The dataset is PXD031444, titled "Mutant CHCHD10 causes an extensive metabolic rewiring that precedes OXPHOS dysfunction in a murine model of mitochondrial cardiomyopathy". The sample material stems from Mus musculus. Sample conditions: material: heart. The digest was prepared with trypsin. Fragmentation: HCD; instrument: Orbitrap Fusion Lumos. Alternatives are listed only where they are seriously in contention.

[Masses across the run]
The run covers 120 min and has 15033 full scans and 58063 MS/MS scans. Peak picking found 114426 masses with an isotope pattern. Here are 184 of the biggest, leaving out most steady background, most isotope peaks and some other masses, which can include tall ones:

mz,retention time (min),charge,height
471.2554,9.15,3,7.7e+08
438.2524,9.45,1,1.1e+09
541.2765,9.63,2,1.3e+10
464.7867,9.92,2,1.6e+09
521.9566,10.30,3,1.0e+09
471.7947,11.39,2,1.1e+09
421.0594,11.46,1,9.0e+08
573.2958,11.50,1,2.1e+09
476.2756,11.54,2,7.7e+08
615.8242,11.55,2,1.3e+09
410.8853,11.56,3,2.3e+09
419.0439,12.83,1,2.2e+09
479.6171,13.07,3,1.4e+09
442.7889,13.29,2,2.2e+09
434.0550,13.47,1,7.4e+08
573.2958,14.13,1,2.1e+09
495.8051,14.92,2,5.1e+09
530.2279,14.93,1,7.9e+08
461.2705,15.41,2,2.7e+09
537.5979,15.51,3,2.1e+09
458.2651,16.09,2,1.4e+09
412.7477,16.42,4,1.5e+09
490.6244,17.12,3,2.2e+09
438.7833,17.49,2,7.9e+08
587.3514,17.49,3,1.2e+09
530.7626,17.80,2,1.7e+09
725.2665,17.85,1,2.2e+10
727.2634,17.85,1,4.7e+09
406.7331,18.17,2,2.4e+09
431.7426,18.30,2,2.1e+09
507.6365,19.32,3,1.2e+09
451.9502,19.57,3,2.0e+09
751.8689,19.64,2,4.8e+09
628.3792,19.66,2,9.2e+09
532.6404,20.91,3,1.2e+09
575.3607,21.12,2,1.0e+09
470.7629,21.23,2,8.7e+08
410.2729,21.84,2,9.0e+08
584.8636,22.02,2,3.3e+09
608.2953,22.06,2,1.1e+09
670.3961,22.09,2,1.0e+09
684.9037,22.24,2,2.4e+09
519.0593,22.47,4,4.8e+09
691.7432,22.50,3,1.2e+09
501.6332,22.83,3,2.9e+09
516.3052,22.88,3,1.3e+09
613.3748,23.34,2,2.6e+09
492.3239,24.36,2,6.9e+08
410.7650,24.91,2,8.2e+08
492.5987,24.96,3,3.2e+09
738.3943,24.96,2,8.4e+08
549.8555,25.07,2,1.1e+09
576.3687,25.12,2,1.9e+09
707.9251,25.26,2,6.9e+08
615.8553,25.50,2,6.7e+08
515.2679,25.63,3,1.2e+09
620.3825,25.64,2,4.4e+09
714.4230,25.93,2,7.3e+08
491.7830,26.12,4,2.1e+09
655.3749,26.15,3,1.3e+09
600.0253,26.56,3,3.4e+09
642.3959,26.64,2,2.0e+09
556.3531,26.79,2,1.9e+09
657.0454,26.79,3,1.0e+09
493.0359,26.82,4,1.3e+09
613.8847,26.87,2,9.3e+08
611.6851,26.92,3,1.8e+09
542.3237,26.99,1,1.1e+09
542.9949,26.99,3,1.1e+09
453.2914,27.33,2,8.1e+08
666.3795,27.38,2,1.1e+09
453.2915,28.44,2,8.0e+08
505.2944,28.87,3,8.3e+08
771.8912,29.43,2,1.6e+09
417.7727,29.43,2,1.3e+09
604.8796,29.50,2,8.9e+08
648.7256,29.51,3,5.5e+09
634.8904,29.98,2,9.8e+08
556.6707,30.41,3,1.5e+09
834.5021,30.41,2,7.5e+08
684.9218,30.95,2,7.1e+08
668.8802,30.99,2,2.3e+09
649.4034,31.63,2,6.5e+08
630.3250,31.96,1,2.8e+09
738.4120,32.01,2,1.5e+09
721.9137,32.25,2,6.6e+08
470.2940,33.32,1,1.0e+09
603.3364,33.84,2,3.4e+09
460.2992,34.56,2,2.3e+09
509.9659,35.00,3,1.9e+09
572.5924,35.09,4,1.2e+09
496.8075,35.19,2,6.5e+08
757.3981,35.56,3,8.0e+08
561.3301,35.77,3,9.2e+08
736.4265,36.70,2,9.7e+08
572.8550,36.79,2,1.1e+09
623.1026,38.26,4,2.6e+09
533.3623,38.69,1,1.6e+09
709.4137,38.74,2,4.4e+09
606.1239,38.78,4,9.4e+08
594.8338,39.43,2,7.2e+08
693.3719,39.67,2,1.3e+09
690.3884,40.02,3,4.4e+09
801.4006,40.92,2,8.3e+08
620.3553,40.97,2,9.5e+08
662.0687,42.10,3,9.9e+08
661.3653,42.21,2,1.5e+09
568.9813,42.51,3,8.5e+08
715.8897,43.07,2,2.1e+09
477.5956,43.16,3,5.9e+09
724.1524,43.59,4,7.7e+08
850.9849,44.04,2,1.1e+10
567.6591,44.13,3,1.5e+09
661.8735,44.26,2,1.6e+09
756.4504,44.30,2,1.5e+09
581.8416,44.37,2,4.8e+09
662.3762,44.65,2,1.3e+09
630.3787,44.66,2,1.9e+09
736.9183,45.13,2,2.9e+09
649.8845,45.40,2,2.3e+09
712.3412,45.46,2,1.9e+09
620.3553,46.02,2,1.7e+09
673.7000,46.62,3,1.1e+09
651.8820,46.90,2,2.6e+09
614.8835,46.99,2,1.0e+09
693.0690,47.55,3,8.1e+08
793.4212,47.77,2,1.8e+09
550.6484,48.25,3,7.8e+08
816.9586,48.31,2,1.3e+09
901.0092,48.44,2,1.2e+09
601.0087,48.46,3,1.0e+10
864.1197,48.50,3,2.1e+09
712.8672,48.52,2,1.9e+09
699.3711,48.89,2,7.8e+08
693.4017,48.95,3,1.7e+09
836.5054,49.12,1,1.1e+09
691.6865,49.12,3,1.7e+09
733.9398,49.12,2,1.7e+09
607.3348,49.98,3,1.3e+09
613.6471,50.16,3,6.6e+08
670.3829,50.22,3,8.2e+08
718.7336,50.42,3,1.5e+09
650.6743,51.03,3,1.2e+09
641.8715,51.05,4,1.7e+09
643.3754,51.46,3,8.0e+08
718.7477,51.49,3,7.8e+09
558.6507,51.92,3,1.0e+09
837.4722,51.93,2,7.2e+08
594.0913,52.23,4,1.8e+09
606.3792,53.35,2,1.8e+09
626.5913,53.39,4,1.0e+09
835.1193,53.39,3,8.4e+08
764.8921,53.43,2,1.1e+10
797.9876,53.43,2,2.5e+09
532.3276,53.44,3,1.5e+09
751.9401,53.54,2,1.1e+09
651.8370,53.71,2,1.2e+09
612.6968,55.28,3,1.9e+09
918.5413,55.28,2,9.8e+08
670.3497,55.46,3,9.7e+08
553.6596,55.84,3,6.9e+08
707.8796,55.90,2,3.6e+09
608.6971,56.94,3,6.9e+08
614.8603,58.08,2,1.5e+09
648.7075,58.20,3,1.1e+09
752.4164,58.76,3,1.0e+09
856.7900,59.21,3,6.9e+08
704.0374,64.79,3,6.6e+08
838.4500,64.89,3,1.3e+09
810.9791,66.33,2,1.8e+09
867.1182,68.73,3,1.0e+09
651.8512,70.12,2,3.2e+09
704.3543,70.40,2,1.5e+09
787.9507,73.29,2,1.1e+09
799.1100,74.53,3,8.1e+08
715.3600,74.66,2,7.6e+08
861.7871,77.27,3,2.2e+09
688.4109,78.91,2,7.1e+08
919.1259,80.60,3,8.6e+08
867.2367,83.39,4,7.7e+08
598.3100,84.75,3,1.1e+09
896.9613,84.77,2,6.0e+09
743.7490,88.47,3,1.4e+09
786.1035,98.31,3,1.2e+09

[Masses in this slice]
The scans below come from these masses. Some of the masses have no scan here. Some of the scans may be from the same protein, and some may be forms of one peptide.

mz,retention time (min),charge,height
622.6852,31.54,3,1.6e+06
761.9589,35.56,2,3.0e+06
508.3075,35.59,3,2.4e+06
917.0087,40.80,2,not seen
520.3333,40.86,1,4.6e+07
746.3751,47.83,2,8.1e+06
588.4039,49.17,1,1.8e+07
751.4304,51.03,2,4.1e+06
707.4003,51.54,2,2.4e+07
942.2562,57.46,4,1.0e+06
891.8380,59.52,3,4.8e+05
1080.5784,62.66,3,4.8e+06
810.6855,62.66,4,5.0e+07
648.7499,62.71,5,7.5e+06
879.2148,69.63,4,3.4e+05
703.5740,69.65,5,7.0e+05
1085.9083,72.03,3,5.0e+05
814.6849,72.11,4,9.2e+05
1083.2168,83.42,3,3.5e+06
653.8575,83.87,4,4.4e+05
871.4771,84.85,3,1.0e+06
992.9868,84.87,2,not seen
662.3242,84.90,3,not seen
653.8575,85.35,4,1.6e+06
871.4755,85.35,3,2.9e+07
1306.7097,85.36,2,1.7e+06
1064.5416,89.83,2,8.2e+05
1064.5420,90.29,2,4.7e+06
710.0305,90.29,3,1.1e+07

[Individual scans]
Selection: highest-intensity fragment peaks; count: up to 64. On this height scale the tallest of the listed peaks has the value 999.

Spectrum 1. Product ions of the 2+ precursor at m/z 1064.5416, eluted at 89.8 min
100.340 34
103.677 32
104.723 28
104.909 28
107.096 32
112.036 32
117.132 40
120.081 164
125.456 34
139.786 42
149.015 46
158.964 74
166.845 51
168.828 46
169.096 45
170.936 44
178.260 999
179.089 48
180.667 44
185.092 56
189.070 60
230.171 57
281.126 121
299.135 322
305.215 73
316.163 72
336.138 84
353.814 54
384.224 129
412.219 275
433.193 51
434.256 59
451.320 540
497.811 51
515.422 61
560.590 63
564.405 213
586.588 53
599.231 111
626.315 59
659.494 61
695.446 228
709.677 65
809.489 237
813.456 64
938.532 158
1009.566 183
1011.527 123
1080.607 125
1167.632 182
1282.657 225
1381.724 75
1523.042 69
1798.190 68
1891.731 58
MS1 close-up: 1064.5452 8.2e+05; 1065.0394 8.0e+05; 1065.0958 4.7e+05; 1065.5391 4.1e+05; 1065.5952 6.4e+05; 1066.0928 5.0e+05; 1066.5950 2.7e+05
Best hit: MGFPSNIVDSAAENMIK(+304.21) [high, 99%]
From: Succinate--CoA ligase [ADP-forming] subunit beta, mitochondrial (Sucla2, Q9Z2I9)
Annotated peaks: y(1) 451.32, y(2) 564.41, y(3) 695.45, y(4) 809.49, y(5) 938.53, y(6) 1009.57, y(7) 1080.61, y(8) 1167.63, y(9) 1282.66, y(10) 1381.72, b(2) 189.07, b(3) 336.14, b(4) 433.19, internal-PSN-H2O 281.13, internal-PSN 299.14, internal-PSNI 412.22, internal-PSNIVD 626.32, imm F 120.08, whole tag 305.22

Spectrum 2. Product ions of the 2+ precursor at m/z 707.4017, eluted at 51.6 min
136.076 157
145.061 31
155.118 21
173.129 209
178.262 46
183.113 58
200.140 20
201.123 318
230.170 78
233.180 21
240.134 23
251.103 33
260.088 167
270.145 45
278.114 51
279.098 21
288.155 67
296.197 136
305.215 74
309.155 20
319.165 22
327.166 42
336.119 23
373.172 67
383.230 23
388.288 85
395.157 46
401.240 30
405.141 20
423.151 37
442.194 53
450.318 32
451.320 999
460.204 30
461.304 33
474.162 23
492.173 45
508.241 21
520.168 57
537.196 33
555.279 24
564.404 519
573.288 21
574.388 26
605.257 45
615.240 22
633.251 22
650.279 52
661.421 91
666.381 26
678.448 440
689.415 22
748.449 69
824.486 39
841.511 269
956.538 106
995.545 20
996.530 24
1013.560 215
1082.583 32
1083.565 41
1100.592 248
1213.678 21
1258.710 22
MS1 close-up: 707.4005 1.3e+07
Best hit: LSISGDYNLK(+304.21) [high, 99%]
From: Alpha-1-antitrypsin 1-2 (Serpina1b, P22599)
Annotated peaks: y(1) 451.32, y(2) 564.40, y(3) 678.45, y(4) 841.51, y(5) 956.54, y(6) 1013.56, y(7) 1100.59, y(8) 1213.68, b(2) 201.12, b(4) 401.24, b(6) 573.29, y(3)-NH3 661.42, y(4)-NH3 824.49, y(6)-H2O 995.55, y(6)-NH3 996.53, y(7)-H2O 1082.58, y(7)-NH3 1083.57, b(2)-H2O 183.11, b(3)-H2O 296.20, b(4)-H2O 383.23, b(6)-H2O 555.28, a(2) 173.13, internal-SG 145.06, internal-DY-CO 251.10, internal-SGD 260.09, internal-SIS-H2O 270.15, internal-YN 278.11, internal-DY 279.10, internal-SIS 288.16, internal-GDY 336.12, internal-ISGD 373.17, internal-SGDY 423.15, imm Y 136.08, whole tag 305.22

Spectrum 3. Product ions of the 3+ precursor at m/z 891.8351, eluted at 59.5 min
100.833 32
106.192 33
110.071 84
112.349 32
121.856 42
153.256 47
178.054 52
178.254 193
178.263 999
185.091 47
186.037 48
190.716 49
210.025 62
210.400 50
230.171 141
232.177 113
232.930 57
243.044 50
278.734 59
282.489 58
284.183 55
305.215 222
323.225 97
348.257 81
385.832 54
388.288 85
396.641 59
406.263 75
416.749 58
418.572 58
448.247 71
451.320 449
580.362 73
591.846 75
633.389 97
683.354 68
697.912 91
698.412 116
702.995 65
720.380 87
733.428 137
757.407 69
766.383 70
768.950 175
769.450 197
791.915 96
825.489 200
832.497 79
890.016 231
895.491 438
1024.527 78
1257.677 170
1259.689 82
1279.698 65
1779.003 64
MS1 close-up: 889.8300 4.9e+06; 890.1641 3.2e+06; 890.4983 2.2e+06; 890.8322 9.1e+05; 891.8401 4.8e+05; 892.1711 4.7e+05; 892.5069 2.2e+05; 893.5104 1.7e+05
Best hit: (+304.21)-TGQELK(+304.21)EAALEPSMEK(+304.21) [high, 99%]
From: Growth hormone-inducible transmembrane protein (Ghitm, Q91VC9)
Annotated peaks: y(1) 451.32, y(2) 580.36, y(5) 895.49, y(5) 2+ 448.25, y(6) 1024.53, y(9) 1279.70, b(1) 406.26, b(4) 720.38, b(6) 2+ 633.39, b(7) 2+ 697.91, b(8) 2+ 733.43, b(9) 2+ 768.95, b(10) 2+ 825.49, b(11) 1779.00, b(11) 2+ 890.02, whole tag 305.22, b(7) 2+ iso1 698.41, b(9) 2+ iso1 769.45

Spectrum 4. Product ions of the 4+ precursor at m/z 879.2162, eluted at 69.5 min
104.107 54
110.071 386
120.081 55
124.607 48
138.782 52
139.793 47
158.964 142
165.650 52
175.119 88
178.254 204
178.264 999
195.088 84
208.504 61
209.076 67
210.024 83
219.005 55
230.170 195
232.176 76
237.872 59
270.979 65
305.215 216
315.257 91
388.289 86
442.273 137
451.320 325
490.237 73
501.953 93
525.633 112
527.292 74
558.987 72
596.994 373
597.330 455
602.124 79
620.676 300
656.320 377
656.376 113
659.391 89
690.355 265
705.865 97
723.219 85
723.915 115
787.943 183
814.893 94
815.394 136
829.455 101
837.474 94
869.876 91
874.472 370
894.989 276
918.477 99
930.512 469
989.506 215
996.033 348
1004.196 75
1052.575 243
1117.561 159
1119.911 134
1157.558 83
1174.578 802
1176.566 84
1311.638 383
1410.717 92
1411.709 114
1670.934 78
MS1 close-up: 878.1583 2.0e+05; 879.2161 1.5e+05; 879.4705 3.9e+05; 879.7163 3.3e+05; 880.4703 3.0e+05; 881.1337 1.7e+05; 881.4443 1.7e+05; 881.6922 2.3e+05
Best hit: (+304.21)-HVDK(+304.21)GTAEGAVDAMLVHGQDAITVSNGGR [high, 99%]
From: ER membrane protein complex subunit 1 (Emc1, Q8C7X2)
Annotated peaks: y(1) 175.12, y(5) 490.24, y(7) 690.36, y(9) 874.47, y(10) 989.51, y(11) 1117.56, y(12) 1174.58, y(13) 1311.64, y(13) 2+ 656.32, y(14) 1410.72, y(14) 2+ 705.87, b(1) 442.27, b(3) 656.38, b(7) 2+ 659.39, b(8) 2+ 723.92, b(9) 3+ 501.95, b(10) 2+ 787.94, b(10) 3+ 525.63, b(11) 2+ 837.47, b(12) 2+ 894.99, b(12) 3+ 596.99, b(13) 2+ 930.51, b(13) 3+ 620.68, b(14) 2+ 996.03, b(15) 2+ 1052.58, y(12)-NH3 1157.56, y(24)-NH3 2+ 1176.57, internal-HG 195.09, imm H 110.07, whole tag 305.22, b(12) 3+ iso1 597.33, y(14) iso1 1411.71

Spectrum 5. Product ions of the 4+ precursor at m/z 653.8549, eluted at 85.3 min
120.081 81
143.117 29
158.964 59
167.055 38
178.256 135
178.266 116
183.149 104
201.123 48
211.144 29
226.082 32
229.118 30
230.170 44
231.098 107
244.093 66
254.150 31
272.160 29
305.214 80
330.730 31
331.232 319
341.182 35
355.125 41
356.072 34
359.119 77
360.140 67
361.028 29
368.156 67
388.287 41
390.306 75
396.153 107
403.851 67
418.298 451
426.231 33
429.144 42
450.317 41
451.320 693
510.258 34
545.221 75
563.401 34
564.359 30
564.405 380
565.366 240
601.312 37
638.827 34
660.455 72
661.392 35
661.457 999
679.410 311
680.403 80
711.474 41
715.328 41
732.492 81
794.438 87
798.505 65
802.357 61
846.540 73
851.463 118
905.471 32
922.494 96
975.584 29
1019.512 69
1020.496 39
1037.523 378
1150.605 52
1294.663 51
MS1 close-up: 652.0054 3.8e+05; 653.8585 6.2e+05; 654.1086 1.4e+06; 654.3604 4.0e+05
Best hit: (+304.21)-IFNN(+0.98)GADLSGITEENAPLK(+304.21) [high, 98%]
From: Alpha-1-antitrypsin 1-2 (Serpina1b, P22599) (or a close relative)
Annotated peaks: y(1) 451.32, y(2) 564.41, y(3) 661.46, y(3) 2+ 331.23, y(4) 732.49, y(5) 846.54, y(6) 975.58, b(1) 418.30, b(2) 565.37, b(3) 679.41, b(4) 794.44, b(5) 851.46, b(6) 922.49, b(7) 1037.52, b(8) 1150.61, b(10) 1294.66, b(6)-NH3 905.47, b(7)-H2O 1019.51, b(7)-NH3 1020.50, a(1) 390.31, internal-PL-CO 183.15, internal-LS 201.12, internal-PL 211.14, internal-EN-H2O 226.08, internal-DL 229.12, internal-TE 231.10, internal-EN 244.09, internal-GIT-H2O 254.15, internal-GIT 272.16, internal-N(+0.98)GAD 359.12, internal-TEE 360.14, imm F 120.08, whole tag 305.21

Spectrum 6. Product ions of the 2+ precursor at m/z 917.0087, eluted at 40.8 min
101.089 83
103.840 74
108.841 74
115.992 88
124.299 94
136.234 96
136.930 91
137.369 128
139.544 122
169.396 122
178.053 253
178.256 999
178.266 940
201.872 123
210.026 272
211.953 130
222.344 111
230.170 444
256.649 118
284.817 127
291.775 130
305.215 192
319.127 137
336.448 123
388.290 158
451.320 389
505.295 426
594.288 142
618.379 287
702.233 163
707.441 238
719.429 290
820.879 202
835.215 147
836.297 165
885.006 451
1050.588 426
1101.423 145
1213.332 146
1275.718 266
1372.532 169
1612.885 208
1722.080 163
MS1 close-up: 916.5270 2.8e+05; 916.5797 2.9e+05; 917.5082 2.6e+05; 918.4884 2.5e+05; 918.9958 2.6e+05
Best hit: (+304.21)-AEITPM(+15.99)YGAQK(+304.21) [high, 99%]
From: Growth hormone-inducible transmembrane protein (Ghitm, Q91VC9)
Annotated peaks: y(1) 451.32, y(4) 707.44, b(2) 505.30, b(3) 618.38, b(4) 719.43, y(7)-CH4SO 1050.59, p-CH4SO 2+ 885.01, whole tag 305.22

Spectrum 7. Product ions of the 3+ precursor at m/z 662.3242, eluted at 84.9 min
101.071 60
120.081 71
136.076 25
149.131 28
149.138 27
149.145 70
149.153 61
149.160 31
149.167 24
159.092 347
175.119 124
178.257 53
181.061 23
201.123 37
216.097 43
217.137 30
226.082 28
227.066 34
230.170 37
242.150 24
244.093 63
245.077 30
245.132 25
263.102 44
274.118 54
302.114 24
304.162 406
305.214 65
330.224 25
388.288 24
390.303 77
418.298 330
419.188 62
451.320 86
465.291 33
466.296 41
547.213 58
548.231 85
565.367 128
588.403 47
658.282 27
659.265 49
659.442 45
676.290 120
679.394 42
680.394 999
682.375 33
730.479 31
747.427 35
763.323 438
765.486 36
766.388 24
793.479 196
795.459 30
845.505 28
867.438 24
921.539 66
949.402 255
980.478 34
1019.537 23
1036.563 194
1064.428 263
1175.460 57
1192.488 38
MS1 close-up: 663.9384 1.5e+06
Best hit: (+304.21)-IFDLQDWSQEDER [high, 99%]
From: Succinate--CoA ligase [ADP-forming] subunit beta, mitochondrial (Sucla2, Q9Z2I9)
Annotated peaks: y(1) 175.12, y(2) 304.16, y(3) 419.19, y(4) 548.23, y(5) 676.29, y(6) 763.32, y(7) 949.40, y(8) 1064.43, y(9) 1192.49, b(1) 418.30, b(2) 565.37, b(3) 680.39, b(4) 793.48, b(5) 921.54, b(6) 1036.56, y(5)-H2O 658.28, y(5)-NH3 659.27, y(9)-NH3 1175.46, b(6)-NH3 1019.54, a(1) 390.30, a(4) 765.49, internal-SQ 216.10, internal-ED-H2O 227.07, internal-LQ 242.15, internal-QD 244.09, internal-ED 245.08, internal-FD 263.10, internal-WS 274.12, internal-DW 302.11, imm Q 101.07, imm F 120.08, imm W 159.09, whole tag 305.21

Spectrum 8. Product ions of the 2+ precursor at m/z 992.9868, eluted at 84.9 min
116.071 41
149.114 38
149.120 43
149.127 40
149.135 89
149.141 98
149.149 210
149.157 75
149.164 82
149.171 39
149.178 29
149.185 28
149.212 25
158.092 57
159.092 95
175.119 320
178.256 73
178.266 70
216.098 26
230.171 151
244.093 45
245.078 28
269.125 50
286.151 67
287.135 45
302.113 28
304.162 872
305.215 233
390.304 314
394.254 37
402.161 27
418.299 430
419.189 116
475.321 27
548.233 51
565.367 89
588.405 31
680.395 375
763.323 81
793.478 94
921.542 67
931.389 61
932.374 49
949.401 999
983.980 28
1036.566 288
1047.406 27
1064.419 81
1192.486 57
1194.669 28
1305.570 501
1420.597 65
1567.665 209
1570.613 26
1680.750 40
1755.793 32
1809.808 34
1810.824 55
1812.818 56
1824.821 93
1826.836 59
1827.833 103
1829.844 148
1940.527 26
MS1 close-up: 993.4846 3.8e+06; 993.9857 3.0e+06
The same neutral mass as scan 7, in a different charge state and at about the same time. Recurring here: scan 7's y(1), y(2), y(3), y(4), y(6), y(7), y(8) and y(9).
Best hit: (+304.21)-IFDLQDWSQEDER [high, 99%]
From: Succinate--CoA ligase [ADP-forming] subunit beta, mitochondrial (Sucla2, Q9Z2I9)
Annotated peaks: y(1) 175.12, y(2) 304.16, y(3) 419.19, y(4) 548.23, y(6) 763.32, y(7) 949.40, y(8) 1064.42, y(9) 1192.49, y(10) 1305.57, y(11) 1420.60, y(12) 1567.67, b(1) 418.30, b(2) 565.37, b(3) 680.40, b(4) 793.48, b(5) 921.54, b(6) 1036.57, y(1)-NH3 158.09, y(2)-H2O 286.15, y(2)-NH3 287.14, y(3)-NH3 402.16, y(7)-H2O 931.39, y(7)-NH3 932.37, y(8)-NH3 1047.41, a(1) 390.30, p-H2O 2+ 983.98, internal-SQ 216.10, internal-QD 244.09, internal-ED 245.08, internal-DW 302.11, imm W 159.09, whole tag 305.22

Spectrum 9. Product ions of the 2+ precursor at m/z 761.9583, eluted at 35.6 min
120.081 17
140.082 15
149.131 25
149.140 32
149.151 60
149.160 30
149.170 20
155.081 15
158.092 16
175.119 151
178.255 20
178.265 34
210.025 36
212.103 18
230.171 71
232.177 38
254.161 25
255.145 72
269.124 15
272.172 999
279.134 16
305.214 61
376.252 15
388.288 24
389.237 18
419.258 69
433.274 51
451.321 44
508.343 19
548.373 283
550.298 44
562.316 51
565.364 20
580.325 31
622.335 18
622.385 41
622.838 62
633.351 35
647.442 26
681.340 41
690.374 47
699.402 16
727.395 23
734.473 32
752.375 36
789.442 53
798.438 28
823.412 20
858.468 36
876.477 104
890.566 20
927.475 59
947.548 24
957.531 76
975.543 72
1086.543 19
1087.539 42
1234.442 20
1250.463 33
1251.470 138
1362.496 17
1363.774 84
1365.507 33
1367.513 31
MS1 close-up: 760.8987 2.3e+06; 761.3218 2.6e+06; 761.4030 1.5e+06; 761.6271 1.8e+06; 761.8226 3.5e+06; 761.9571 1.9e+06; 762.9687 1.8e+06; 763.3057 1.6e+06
Best hit: (+304.21)-QEAGVSVPK(+304.21) [high, 99%]
From: Succinate--CoA ligase [ADP-forming] subunit beta, mitochondrial (Sucla2, Q9Z2I9)
Annotated peaks: y(1) 451.32, y(2) 548.37, y(3) 647.44, y(4) 734.47, y(6) 890.57, b(1) 433.27, b(2) 562.32, b(3) 633.35, b(4) 690.37, b(5) 789.44, b(6) 876.48, b(7) 975.54, b(6)-H2O 858.47, b(7)-H2O 957.53, a(7) 947.55, whole tag 305.21

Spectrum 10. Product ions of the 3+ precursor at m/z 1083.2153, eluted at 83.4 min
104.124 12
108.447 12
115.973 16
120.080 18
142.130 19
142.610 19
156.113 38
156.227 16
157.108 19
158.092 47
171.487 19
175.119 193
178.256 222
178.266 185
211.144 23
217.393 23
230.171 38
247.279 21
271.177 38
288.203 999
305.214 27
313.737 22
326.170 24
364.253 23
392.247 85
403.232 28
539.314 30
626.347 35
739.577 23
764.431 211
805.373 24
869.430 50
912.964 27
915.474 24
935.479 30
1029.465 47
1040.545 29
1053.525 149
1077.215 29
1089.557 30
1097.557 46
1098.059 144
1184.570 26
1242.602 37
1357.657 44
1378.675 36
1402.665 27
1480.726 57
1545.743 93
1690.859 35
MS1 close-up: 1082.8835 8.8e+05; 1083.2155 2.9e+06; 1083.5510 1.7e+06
Best hit: unassigned

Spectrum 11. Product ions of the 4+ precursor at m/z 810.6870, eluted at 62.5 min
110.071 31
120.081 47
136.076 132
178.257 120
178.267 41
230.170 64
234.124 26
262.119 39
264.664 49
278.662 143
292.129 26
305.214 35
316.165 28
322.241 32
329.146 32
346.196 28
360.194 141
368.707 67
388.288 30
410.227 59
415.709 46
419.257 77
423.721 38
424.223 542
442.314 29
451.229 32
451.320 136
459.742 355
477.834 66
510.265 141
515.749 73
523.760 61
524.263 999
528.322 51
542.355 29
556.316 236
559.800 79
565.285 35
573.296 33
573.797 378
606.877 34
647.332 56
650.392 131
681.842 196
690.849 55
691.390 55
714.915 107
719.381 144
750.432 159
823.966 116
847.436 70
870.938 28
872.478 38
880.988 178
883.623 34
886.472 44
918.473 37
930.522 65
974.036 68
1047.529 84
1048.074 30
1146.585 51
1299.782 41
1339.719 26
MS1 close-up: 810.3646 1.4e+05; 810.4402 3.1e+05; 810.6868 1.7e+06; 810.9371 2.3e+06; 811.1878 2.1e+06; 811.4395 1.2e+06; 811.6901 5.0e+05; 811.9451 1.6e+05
Best hit: (+304.21)-NHYQAEVFSVNFAESEEAK(+304.21)K(+304.21) [high, 99%]
From: Alpha-1-antitrypsin 1-2 (Serpina1b, P22599) (or a close relative)
Annotated peaks: y(1) 451.32, y(2) 883.62, y(2) 2+ 442.31, y(3) 2+ 477.83, y(4) 2+ 542.36, y(5) 2+ 606.88, y(6) 1299.78, y(6) 2+ 650.39, y(7) 2+ 714.92, y(8) 2+ 750.43, y(9) 2+ 823.97, y(10) 2+ 880.99, y(11) 2+ 930.52, y(12) 2+ 974.04, b(1) 419.26, b(2) 556.32, b(2) 2+ 278.66, b(3) 719.38, b(3) 2+ 360.19, b(4) 847.44, b(4) 2+ 424.22, b(5) 918.47, b(5) 2+ 459.74, b(6) 2+ 524.26, b(7) 1146.59, b(7) 2+ 573.80, b(8) 2+ 647.33, b(9) 2+ 690.85, b(12) 2+ 870.94, y(10)-NH3 2+ 872.48, b(4)-NH3 2+ 415.71, b(5)-NH3 2+ 451.23, b(6)-NH3 2+ 515.75, b(7)-NH3 2+ 565.29, b(9)-H2O 2+ 681.84, a(2) 528.32, a(3) 691.39, internal-NF-CO 234.12, internal-NF 262.12, internal-YQ 292.13, internal-QAE 329.15, imm H 110.07, imm F 120.08, imm Y 136.08, whole tag 305.21

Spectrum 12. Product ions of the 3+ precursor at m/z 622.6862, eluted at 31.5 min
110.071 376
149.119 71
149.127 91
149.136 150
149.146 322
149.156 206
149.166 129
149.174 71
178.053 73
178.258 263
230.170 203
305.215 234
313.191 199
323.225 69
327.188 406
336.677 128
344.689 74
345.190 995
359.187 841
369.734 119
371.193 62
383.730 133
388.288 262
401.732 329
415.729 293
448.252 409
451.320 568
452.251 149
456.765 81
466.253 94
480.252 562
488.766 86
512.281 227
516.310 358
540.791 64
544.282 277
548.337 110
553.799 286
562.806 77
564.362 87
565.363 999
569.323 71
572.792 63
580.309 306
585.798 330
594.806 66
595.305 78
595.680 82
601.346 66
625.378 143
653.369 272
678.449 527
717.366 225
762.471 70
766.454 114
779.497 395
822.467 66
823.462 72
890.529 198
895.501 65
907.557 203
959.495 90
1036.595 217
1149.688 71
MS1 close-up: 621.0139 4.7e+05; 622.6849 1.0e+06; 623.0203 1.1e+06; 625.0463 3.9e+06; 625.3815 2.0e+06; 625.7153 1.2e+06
Best hit: (+304.21)-M(+15.99)QHLEQTLNK(+304.21) [high, 99%]
From: Alpha-1-antitrypsin 1-2 (Serpina1b, P22599) (or a close relative)
Annotated peaks: y(1) 451.32, y(2) 565.36, y(3) 678.45, y(4) 779.50, y(5) 907.56, y(6) 1036.60, y(7) 1149.69, b(1) 452.25, b(2) 580.31, b(3) 717.37, b(3) 2+ 359.19, b(4) 2+ 415.73, b(5) 959.50, b(5) 2+ 480.25, b(6) 2+ 544.28, b(7) 2+ 594.81, y(2)-NH3 548.34, y(4)-NH3 762.47, y(5)-NH3 890.53, b(2)-CH4SO 516.31, b(3)-CH4SO 653.37, b(4)-CH4SO 766.45, b(5)-CH4SO 895.50, b(7)-H2O 2+ 585.80, internal-LEQ 371.19, imm H 110.07, whole tag 305.22, b(7) 2+ iso1 595.31

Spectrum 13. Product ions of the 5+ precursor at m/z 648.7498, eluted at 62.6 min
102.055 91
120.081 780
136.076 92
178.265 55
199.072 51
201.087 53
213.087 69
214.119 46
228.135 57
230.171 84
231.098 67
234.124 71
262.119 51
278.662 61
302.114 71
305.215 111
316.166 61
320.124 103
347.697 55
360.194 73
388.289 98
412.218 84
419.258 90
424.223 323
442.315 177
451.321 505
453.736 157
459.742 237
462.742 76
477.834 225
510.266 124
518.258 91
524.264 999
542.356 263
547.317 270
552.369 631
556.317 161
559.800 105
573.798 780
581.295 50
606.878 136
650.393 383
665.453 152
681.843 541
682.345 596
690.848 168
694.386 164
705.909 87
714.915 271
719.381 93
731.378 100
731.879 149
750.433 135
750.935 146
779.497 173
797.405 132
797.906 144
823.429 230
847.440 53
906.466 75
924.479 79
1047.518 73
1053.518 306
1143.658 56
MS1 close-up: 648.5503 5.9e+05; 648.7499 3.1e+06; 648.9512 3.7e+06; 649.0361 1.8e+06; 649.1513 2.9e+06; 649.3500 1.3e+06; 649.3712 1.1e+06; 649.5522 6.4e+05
Same neutral mass as scan 11, at another charge and at about the same time. The peaks in common include scan 11's y(1), y(2) 2+, y(3) 2+, y(4) 2+, y(5) 2+, y(6) 2+, y(7) 2+ and y(8) 2+.
Best hit: (+304.21)-NHYQAEVFSVNFAESEEAK(+304.21)K(+304.21) [high, 99%]
From: Alpha-1-antitrypsin 1-2 (Serpina1b, P22599) (or a close relative)
Annotated peaks: y(1) 451.32, y(2) 2+ 442.32, y(3) 2+ 477.83, y(4) 2+ 542.36, y(5) 2+ 606.88, y(6) 2+ 650.39, y(7) 2+ 714.92, y(8) 2+ 750.43, b(1) 419.26, b(2) 556.32, b(2) 2+ 278.66, b(3) 719.38, b(3) 2+ 360.19, b(4) 847.44, b(4) 2+ 424.22, b(5) 2+ 459.74, b(6) 1047.52, b(6) 2+ 524.26, b(7) 2+ 573.80, b(9) 2+ 690.85, b(11) 2+ 797.41, b(13) 2+ 906.47, y(7)-H2O 2+ 705.91, b(9)-H2O 2+ 681.84, b(10)-H2O 2+ 731.38, internal-AE 201.09, internal-VN 214.12, internal-NF-CO 234.12, internal-NF 262.12, imm E 102.06, imm F 120.08, imm Y 136.08, whole tag 305.22, b(9)-H2O 2+ iso1 682.35, b(10)-H2O 2+ iso1 731.88, y(8) 2+ iso1 750.94, b(11) 2+ iso1 797.91

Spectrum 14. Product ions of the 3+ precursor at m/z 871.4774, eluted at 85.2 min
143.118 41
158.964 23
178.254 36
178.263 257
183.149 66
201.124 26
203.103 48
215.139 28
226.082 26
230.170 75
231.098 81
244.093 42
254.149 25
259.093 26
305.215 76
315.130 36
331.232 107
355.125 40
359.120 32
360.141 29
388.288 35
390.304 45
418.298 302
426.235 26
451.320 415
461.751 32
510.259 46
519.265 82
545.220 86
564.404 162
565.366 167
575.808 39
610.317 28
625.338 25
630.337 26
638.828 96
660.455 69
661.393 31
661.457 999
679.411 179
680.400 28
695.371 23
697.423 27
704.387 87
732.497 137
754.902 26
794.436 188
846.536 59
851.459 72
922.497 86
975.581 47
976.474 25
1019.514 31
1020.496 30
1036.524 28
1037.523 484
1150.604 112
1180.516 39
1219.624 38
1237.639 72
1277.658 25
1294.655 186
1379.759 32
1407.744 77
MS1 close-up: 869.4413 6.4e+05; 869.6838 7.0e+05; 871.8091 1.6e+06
The same neutral mass as scan 5, at another charge and at about the same time. Shared peaks include that scan's b(10), y(1), y(2), y(3), y(3) 2+, y(4), y(5) and y(6).
Best hit: (+304.21)-IFNN(+0.98)GADLSGITEENAPLK(+304.21) [high, 98%]
From: Alpha-1-antitrypsin 1-2 (Serpina1b, P22599) (or a close relative)
Annotated peaks: y(1) 451.32, y(2) 564.40, y(3) 661.46, y(3) 2+ 331.23, y(4) 732.50, y(5) 846.54, y(6) 975.58, b(1) 418.30, b(2) 565.37, b(3) 679.41, b(4) 794.44, b(5) 851.46, b(6) 922.50, b(7) 1037.52, b(8) 1150.60, b(9) 1237.64, b(10) 1294.66, b(11) 1407.74, b(3)-H2O 661.39, b(7)-H2O 1019.51, b(7)-NH3 1020.50, b(9)-H2O 1219.62, a(1) 390.30, internal-LS 201.12, internal-TE-CO 203.10, internal-IT 215.14, internal-EN-H2O 226.08, internal-TE 231.10, internal-EN 244.09, internal-EE 259.09, internal-ENA 315.13, internal-N(+0.98)GAD 359.12, internal-TEE 360.14, whole tag 305.22

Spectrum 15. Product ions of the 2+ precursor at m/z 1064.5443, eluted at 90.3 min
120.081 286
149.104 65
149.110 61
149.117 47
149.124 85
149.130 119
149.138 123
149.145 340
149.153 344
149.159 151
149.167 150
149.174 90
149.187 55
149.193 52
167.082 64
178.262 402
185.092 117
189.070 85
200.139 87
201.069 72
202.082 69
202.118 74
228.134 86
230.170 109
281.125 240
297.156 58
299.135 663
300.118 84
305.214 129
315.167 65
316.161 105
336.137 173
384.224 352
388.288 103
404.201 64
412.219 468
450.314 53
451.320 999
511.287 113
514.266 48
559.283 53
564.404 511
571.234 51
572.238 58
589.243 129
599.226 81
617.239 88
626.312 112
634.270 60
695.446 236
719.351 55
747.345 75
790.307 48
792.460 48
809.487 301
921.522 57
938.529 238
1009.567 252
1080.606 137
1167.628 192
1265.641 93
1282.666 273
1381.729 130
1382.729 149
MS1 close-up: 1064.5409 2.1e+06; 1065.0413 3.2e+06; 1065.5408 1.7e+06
The same precursor as scan 1. Shared peaks include scan 1's y(3), y(4), y(5), y(6), y(7), y(8), y(9) and y(10).
Best hit: MGFPSNIVDSAAENMIK(+304.21) [high, 99%]
From: Succinate--CoA ligase [ADP-forming] subunit beta, mitochondrial (Sucla2, Q9Z2I9)
Annotated peaks: y(1) 451.32, y(2) 564.40, y(3) 695.45, y(4) 809.49, y(5) 938.53, y(6) 1009.57, y(7) 1080.61, y(8) 1167.63, y(9) 1282.67, y(10) 1381.73, b(2) 189.07, b(3) 336.14, b(6) 634.27, b(7) 747.35, y(4)-NH3 792.46, y(9)-NH3 1265.64, b(6)-NH3 617.24, a(7) 719.35, internal-PS-H2O 167.08, internal-PS 185.09, internal-NI-CO 200.14, internal-SN 202.08, internal-NI 228.13, internal-PSN-H2O 281.13, internal-SNI-H2O 297.16, internal-PSN 299.14, internal-SNI 315.17, internal-PSNI 412.22, internal-PSNIV 511.29, internal-PSNIVD 626.31, imm F 120.08, whole tag 305.21, y(10) iso1 1382.73

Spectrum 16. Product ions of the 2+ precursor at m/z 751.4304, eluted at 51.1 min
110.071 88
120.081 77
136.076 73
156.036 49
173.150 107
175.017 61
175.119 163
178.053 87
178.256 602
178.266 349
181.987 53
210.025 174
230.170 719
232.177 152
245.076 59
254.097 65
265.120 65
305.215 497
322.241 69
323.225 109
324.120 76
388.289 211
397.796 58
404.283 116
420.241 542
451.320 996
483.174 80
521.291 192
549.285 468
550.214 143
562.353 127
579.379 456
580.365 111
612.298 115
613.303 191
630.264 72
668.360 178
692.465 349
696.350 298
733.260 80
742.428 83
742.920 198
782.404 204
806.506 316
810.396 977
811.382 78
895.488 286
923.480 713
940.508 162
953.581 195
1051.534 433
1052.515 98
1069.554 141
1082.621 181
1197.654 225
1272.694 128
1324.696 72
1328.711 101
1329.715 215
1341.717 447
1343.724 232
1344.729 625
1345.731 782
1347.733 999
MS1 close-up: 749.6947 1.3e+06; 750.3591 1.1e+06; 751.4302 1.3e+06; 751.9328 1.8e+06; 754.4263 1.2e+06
Best hit: (+304.21)-DEFNLQK(+304.21) [high, 99%]
From: ER membrane protein complex subunit 1 (Emc1, Q8C7X2)
Annotated peaks: y(1) 451.32, y(2) 579.38, y(3) 692.47, y(4) 806.51, y(5) 953.58, y(6) 1082.62, b(1) 420.24, b(2) 549.29, b(3) 696.35, b(4) 810.40, b(5) 923.48, b(6) 1051.53, y(2)-NH3 562.35, a(2) 521.29, a(3) 668.36, a(4) 782.40, a(5) 895.49, p-H2O 2+ 742.43, p-NH3 2+ 742.92, imm F 120.08, whole tag 305.22

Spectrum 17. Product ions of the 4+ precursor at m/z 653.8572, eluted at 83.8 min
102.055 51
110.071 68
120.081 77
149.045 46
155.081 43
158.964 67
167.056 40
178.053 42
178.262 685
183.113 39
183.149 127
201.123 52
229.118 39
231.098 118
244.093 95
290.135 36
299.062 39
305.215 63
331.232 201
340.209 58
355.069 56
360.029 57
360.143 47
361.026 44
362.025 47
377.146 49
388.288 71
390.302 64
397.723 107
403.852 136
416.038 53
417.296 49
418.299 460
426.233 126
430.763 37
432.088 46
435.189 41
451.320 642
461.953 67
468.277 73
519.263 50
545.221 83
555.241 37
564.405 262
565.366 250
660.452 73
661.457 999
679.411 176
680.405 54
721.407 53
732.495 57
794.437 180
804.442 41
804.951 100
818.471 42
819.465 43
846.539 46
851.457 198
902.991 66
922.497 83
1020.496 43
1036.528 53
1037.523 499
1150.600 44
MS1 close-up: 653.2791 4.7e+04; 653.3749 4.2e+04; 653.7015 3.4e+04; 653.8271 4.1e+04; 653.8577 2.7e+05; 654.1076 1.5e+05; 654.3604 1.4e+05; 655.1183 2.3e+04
Same precursor as scan 5. Shared peaks include scan 5's b(7), b(8), y(1), y(2), y(3), y(3) 2+, y(4) and y(5).
Best hit: (+304.21)-IFNN(+0.98)GADLSGITEENAPLK(+304.21) [high, 99%]
From: Alpha-1-antitrypsin 1-2 (Serpina1b, P22599) (or a close relative)
Annotated peaks: y(1) 451.32, y(2) 564.41, y(3) 661.46, y(3) 2+ 331.23, y(4) 732.50, y(5) 846.54, b(1) 418.30, b(2) 565.37, b(3) 679.41, b(4) 794.44, b(5) 851.46, b(6) 922.50, b(7) 1037.52, b(8) 1150.60, b(7)-NH3 1020.50, a(1) 390.30, internal-LS-H2O 183.11, internal-LS 201.12, internal-DL 229.12, internal-TE 231.10, internal-EN 244.09, internal-TEE 360.14, internal-FNN(+0.98) 377.15, imm E 102.06, imm F 120.08, whole tag 305.22

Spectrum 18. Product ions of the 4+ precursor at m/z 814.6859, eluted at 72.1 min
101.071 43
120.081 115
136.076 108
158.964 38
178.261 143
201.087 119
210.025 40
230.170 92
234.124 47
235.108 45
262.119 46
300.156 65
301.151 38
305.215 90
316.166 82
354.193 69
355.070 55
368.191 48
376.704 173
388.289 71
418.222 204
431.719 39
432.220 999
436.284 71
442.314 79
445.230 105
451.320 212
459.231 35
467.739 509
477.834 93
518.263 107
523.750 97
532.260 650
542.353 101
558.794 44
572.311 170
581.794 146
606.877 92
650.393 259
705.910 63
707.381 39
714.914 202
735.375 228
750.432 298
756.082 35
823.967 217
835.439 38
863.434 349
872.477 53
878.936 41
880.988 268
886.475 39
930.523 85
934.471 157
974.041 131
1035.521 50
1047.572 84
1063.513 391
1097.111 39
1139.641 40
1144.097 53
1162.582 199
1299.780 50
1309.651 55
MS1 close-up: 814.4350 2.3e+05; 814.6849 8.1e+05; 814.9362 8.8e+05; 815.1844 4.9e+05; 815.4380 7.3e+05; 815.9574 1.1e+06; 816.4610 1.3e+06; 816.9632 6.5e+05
Relative to scan 11, the neutral mass is about 16.00 Da heavier. The peaks in common include that scan's y(6), y(6) 2+, y(7) 2+, y(8) 2+, y(9) 2+, y(10) 2+, y(11) 2+ and y(12) 2+. Shifted by that mass, divided by the ion's charge: scan 11's b(2) to 572.31, b(3) to 735.38, b(3) 2+ to 368.19, b(4) to 863.43, b(4) 2+ to 432.22.
Best hit: (+304.21)-NH(+15.99)YQAEVFSVNFAESEEAK(+304.21)K(+304.21) [medium, 75%]
From: Alpha-1-antitrypsin 1-2 (Serpina1b, P22599) (or a close relative), if the peptide is right
Annotated peaks: y(1) 451.32, y(2) 2+ 442.31, y(3) 2+ 477.83, y(4) 2+ 542.35, y(5) 2+ 606.88, y(6) 1299.78, y(6) 2+ 650.39, y(7) 2+ 714.91, y(8) 2+ 750.43, y(9) 2+ 823.97, y(10) 2+ 880.99, y(11) 2+ 930.52, y(12) 2+ 974.04, y(13) 2+ 1047.57, y(14) 2+ 1097.11, b(2) 572.31, b(3) 735.38, b(3) 2+ 368.19, b(4) 863.43, b(4) 2+ 432.22, b(5) 934.47, b(5) 2+ 467.74, b(6) 1063.51, b(6) 2+ 532.26, b(7) 1162.58, b(7) 2+ 581.79, b(8) 1309.65, b(12) 2+ 878.94, y(7)-H2O 2+ 705.91, y(10)-NH3 2+ 872.48, b(6)-NH3 2+ 523.75, a(3) 707.38, a(4) 835.44, a(6) 1035.52, internal-AE 201.09, internal-NF-CO 234.12, internal-FS 235.11, internal-NF 262.12, internal-AEV 300.16, internal-SVN 301.15, imm Q 101.07, imm F 120.08, imm Y 136.08, whole tag 305.22

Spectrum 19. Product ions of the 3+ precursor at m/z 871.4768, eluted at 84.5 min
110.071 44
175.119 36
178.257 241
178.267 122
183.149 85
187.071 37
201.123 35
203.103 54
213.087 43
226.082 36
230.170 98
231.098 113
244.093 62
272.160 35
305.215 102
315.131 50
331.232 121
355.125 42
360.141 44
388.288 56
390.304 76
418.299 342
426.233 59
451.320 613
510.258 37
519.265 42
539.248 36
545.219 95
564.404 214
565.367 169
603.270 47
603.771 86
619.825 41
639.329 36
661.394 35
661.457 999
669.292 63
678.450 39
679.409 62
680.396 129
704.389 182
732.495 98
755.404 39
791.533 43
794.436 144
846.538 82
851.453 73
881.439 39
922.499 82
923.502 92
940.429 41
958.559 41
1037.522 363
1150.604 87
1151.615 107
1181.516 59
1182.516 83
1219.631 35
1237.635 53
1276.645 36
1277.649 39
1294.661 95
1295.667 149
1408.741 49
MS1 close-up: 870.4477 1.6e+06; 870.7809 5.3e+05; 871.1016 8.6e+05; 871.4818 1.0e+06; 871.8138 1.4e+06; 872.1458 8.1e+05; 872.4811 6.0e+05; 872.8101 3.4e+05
Same precursor as scan 14. The peaks in common include scan 14's b(9), b(10), y(1), y(2), y(3), y(3) 2+, y(4) and y(5).
Best hit: (+304.21)-IFNN(+0.98)GADLSGITEENAPLK(+304.21) [medium, 75%]; (+304.21)-IFN(+0.98)NGADLSGITEENAPLK(+304.21) [very low, 25%]
Same sequence; the site is what is uncertain.
From: Alpha-1-antitrypsin 1-2 (Serpina1b, P22599) (or a close relative)
Annotated peaks under the best match: y(1) 451.32, y(2) 564.40, y(3) 661.46, y(3) 2+ 331.23, y(4) 732.50, y(5) 846.54, b(1) 418.30, b(2) 565.37, b(3) 679.41, b(4) 794.44, b(5) 851.45, b(6) 922.50, b(7) 1037.52, b(8) 1150.60, b(9) 1237.64, b(10) 1294.66, y(6)-NH3 958.56, b(3)-H2O 661.39, b(9)-H2O 1219.63, b(10)-H2O 1276.65, a(1) 390.30, internal-AD 187.07, internal-LS 201.12, internal-TE-CO 203.10, internal-TE-H2O 213.09, internal-EN-H2O 226.08, internal-TE 231.10, internal-EN 244.09, internal-GIT 272.16, internal-ENA 315.13, internal-TEE 360.14, whole tag 305.22, b(6) iso1 923.50, b(8) iso1 1151.62, b(10)-H2O iso1 1277.65, b(10) iso1 1295.67

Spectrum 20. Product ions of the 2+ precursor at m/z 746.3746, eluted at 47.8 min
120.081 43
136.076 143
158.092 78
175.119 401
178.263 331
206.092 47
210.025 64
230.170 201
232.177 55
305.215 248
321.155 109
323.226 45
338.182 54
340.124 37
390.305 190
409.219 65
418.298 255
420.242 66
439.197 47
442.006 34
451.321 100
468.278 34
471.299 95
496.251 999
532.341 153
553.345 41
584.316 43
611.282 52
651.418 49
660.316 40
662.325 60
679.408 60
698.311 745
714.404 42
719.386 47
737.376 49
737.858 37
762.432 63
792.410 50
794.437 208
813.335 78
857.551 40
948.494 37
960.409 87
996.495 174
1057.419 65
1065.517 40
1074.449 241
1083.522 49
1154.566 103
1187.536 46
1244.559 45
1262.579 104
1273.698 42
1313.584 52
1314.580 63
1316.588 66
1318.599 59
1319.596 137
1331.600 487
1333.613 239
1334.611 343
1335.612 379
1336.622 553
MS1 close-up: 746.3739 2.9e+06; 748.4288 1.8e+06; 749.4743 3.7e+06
Best hit: (+304.21)-INFDSN(+0.98)SAYR [high, 99%]
From: Succinate--CoA ligase [ADP-forming] subunit beta, mitochondrial (Sucla2, Q9Z2I9)
Annotated peaks: y(1) 175.12, y(2) 338.18, y(3) 409.22, y(4) 496.25, y(5) 611.28, y(6) 698.31, y(7) 813.34, y(8) 960.41, y(9) 1074.45, b(1) 418.30, b(2) 532.34, b(3) 679.41, b(4) 794.44, b(6) 996.50, b(7) 1083.52, b(8) 1154.57, y(1)-NH3 158.09, y(2)-NH3 321.16, y(9)-NH3 1057.42, b(7)-H2O 1065.52, a(1) 390.31, a(3) 651.42, p-NH3 2+ 737.86, imm F 120.08, imm Y 136.08, whole tag 305.22

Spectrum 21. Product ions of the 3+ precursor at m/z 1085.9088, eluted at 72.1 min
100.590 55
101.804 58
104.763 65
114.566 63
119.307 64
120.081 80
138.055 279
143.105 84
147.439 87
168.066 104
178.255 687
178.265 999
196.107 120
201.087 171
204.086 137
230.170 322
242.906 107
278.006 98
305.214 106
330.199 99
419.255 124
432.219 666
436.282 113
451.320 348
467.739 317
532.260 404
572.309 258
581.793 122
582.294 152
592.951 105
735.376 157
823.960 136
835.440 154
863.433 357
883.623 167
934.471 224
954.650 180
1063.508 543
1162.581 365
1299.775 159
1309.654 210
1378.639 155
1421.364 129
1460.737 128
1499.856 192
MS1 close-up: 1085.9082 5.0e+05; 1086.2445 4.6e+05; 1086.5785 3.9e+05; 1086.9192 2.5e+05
Against scan 11, the neutral mass is about 15.99 Da heavier. Shared peaks include scan 11's b(1), y(1), y(2), y(6) and y(9) 2+. Shifted by that mass, divided by the ion's charge: scan 11's b(2) to 572.31, b(3) to 735.38, b(4) to 863.43, b(4) 2+ to 432.22, b(5) to 934.47.
Best hit: (+304.21)-NH(+15.99)YQAEVFSVNFAESEEAK(+304.21)K(+304.21) [fairly high, 90%]
From: Alpha-1-antitrypsin 1-2 (Serpina1b, P22599) (or a close relative)
Annotated peaks: y(1) 451.32, y(2) 883.62, y(3) 954.65, y(6) 1299.78, y(8) 1499.86, y(9) 2+ 823.96, b(1) 419.26, b(2) 572.31, b(3) 735.38, b(4) 863.43, b(4) 2+ 432.22, b(5) 934.47, b(5) 2+ 467.74, b(6) 1063.51, b(6) 2+ 532.26, b(7) 1162.58, b(7) 2+ 581.79, b(8) 1309.65, a(4) 835.44, internal-AE 201.09, imm F 120.08, whole tag 305.21, b(7) 2+ iso1 582.29

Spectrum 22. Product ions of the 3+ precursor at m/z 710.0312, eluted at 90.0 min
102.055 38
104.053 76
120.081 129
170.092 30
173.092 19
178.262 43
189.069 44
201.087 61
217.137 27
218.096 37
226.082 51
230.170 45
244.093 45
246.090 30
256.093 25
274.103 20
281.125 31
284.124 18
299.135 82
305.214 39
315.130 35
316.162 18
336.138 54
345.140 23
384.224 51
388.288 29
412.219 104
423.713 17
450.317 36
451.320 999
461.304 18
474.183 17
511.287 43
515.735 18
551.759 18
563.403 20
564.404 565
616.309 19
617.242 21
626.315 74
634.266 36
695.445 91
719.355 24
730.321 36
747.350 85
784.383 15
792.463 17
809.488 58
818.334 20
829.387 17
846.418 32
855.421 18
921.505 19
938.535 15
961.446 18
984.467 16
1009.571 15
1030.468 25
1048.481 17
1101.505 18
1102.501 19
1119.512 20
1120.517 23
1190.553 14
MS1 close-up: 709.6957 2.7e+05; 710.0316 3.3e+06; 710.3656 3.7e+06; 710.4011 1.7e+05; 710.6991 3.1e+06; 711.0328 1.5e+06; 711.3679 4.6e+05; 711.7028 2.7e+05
Same neutral mass as scan 15, in a different charge state and at about the same time. The peaks in common include that scan's b(6), b(7), y(1), y(2), y(3), y(4), y(5) and y(6).
Best hit: MGFPSNIVDSAAENMIK(+304.21) [high, 99%]
From: Succinate--CoA ligase [ADP-forming] subunit beta, mitochondrial (Sucla2, Q9Z2I9)
Annotated peaks: y(1) 451.32, y(2) 564.40, y(3) 695.45, y(4) 809.49, y(5) 938.54, y(6) 1009.57, b(2) 189.07, b(3) 336.14, b(6) 634.27, b(7) 747.35, b(8) 846.42, b(9) 961.45, b(10) 1048.48, b(11) 1119.51, b(12) 1190.55, y(4)-NH3 792.46, y(5)-NH3 921.51, b(6)-NH3 617.24, b(7)-NH3 730.32, b(8)-NH3 829.39, b(10)-H2O 1030.47, b(11)-H2O 1101.51, a(7) 719.36, internal-AE-CO 173.09, internal-AE 201.09, internal-NM-CO 218.10, internal-EN-H2O 226.08, internal-EN 244.09, internal-NM 246.09, internal-DSA-H2O 256.09, internal-DSA 274.10, internal-PSN-H2O 281.13, internal-PSN 299.14, internal-AEN 315.13, internal-DSAA 345.14, internal-PSNI 412.22, internal-PSNIV 511.29, internal-PSNIVD 626.32, imm E 102.06, imm M 104.05, imm F 120.08, whole tag 305.21, b(11)-H2O iso1 1102.50, b(11) iso1 1120.52

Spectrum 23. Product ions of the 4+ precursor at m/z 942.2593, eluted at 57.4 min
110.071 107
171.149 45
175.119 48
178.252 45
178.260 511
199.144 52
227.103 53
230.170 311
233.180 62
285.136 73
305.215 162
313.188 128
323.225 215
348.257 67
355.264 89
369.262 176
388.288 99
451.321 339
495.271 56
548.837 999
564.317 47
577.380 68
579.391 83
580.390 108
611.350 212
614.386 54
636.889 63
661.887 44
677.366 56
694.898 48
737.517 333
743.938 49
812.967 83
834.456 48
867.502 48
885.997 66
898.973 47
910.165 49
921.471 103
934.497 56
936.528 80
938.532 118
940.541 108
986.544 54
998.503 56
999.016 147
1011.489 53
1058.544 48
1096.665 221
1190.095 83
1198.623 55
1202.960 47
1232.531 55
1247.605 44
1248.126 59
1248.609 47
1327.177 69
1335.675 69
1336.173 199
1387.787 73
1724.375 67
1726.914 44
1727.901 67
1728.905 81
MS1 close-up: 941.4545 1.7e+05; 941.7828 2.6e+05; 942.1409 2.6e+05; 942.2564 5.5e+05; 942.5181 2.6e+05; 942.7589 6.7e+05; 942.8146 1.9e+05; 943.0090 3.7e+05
Best hit: (+304.21)-K(+304.21)PFDPEN(+0.98)TEEAEFHVDK(+304.21)STTVK(+304.21) [medium, 75%]
From: Alpha-1-antitrypsin 1-2 (Serpina1b, P22599), if the peptide is right
Annotated peaks: y(1) 451.32, y(18) 2+ 1335.68, b(1) 737.52, b(1) 2+ 369.26, b(4) 1096.67, b(4) 2+ 548.84, b(6) 2+ 661.89, b(9) 2+ 834.46, b(10) 2+ 898.97, b(11) 2+ 934.50, b(12) 2+ 999.02, b(16) 2+ 1248.13, y(18)-NH3 2+ 1327.18, imm H 110.07, whole tag 305.22, y(18) 2+ iso1 1336.17

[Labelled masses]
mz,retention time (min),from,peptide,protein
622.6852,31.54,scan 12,(+304.21)-M(+15.99)QHLEQTLNK(+304.21),Serpina1b (or a close relative)
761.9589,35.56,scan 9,(+304.21)-QEAGVSVPK(+304.21),Sucla2
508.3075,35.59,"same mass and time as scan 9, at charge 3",(+304.21)-QEAGVSVPK(+304.21),Sucla2
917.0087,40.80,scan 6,(+304.21)-AEITPM(+15.99)YGAQK(+304.21),Ghitm
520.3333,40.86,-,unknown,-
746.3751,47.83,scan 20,(+304.21)-INFDSN(+0.98)SAYR,Sucla2
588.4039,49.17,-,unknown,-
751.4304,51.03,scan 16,(+304.21)-DEFNLQK(+304.21),Emc1
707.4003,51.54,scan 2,LSISGDYNLK(+304.21),Serpina1b
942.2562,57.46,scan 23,(+304.21)-K(+304.21)PFDPEN(+0.98)TEEAEFHVDK(+304.21)STTVK(+304.21) (uncertain),"Serpina1b, if the peptide is right"
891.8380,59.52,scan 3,(+304.21)-TGQELK(+304.21)EAALEPSMEK(+304.21),Ghitm
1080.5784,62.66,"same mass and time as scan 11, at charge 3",(+304.21)-NHYQAEVFSVNFAESEEAK(+304.21)K(+304.21),Serpina1b (or a close relative)
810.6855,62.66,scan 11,(+304.21)-NHYQAEVFSVNFAESEEAK(+304.21)K(+304.21),Serpina1b (or a close relative)
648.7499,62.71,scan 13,(+304.21)-NHYQAEVFSVNFAESEEAK(+304.21)K(+304.21),Serpina1b (or a close relative)
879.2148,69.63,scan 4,(+304.21)-HVDK(+304.21)GTAEGAVDAMLVHGQDAITVSNGGR,Emc1
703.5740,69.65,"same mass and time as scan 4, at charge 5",(+304.21)-HVDK(+304.21)GTAEGAVDAMLVHGQDAITVSNGGR,Emc1
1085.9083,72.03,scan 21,(+304.21)-NH(+15.99)YQAEVFSVNFAESEEAK(+304.21)K(+304.21),Serpina1b (or a close relative)
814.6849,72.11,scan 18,(+304.21)-NH(+15.99)YQAEVFSVNFAESEEAK(+304.21)K(+304.21) (uncertain),"Serpina1b (or a close relative), if the peptide is right"
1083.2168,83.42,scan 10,unknown,-
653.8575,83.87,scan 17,(+304.21)-IFNN(+0.98)GADLSGITEENAPLK(+304.21),Serpina1b (or a close relative)
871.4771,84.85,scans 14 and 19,(+304.21)-IFNN(+0.98)GADLSGITEENAPLK(+304.21),Serpina1b (or a close relative)
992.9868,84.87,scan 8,(+304.21)-IFDLQDWSQEDER,Sucla2
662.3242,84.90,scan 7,(+304.21)-IFDLQDWSQEDER,Sucla2
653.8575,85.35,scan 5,(+304.21)-IFNN(+0.98)GADLSGITEENAPLK(+304.21),Serpina1b (or a close relative)
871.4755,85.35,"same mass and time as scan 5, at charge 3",(+304.21)-IFNN(+0.98)GADLSGITEENAPLK(+304.21),Serpina1b (or a close relative)
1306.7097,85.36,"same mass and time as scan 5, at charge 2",(+304.21)-IFNN(+0.98)GADLSGITEENAPLK(+304.21),Serpina1b (or a close relative)
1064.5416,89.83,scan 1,MGFPSNIVDSAAENMIK(+304.21),Sucla2
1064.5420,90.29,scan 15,MGFPSNIVDSAAENMIK(+304.21),Sucla2
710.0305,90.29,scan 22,MGFPSNIVDSAAENMIK(+304.21),Sucla2

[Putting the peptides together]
- Scans 1, 7, 8, 9, 15, 20 and 22: 4 peptides of Succinate--CoA ligase [ADP-forming] subunit beta, mitochondrial (Sucla2, Q9Z2I9). These scans cover residues 65-73, 226-242, 275-284 and 288-300 of its 463 residues.
- Scans 2, 5, 11, 12, 13, 14, 17, 19 and 21: 4 peptides of Alpha-1-antitrypsin 1-2 (Serpina1b, P22599). These scans cover residues 154-173, 278-287, 309-318 and 329-347 of its 413 residues. 3 of the peptides could also come from a close relative. Scans 18 and 23 may belong here too.
- Scans 3 and 6: 2 peptides of Growth hormone-inducible transmembrane protein (Ghitm, Q91VC9). These scans cover residues 59-74 and 303-313 of its 346 residues.
- Scans 4 and 16: 2 peptides of ER membrane protein complex subunit 1 (Emc1, Q8C7X2). These scans cover residues 78-106 and 532-538 of its 997 residues.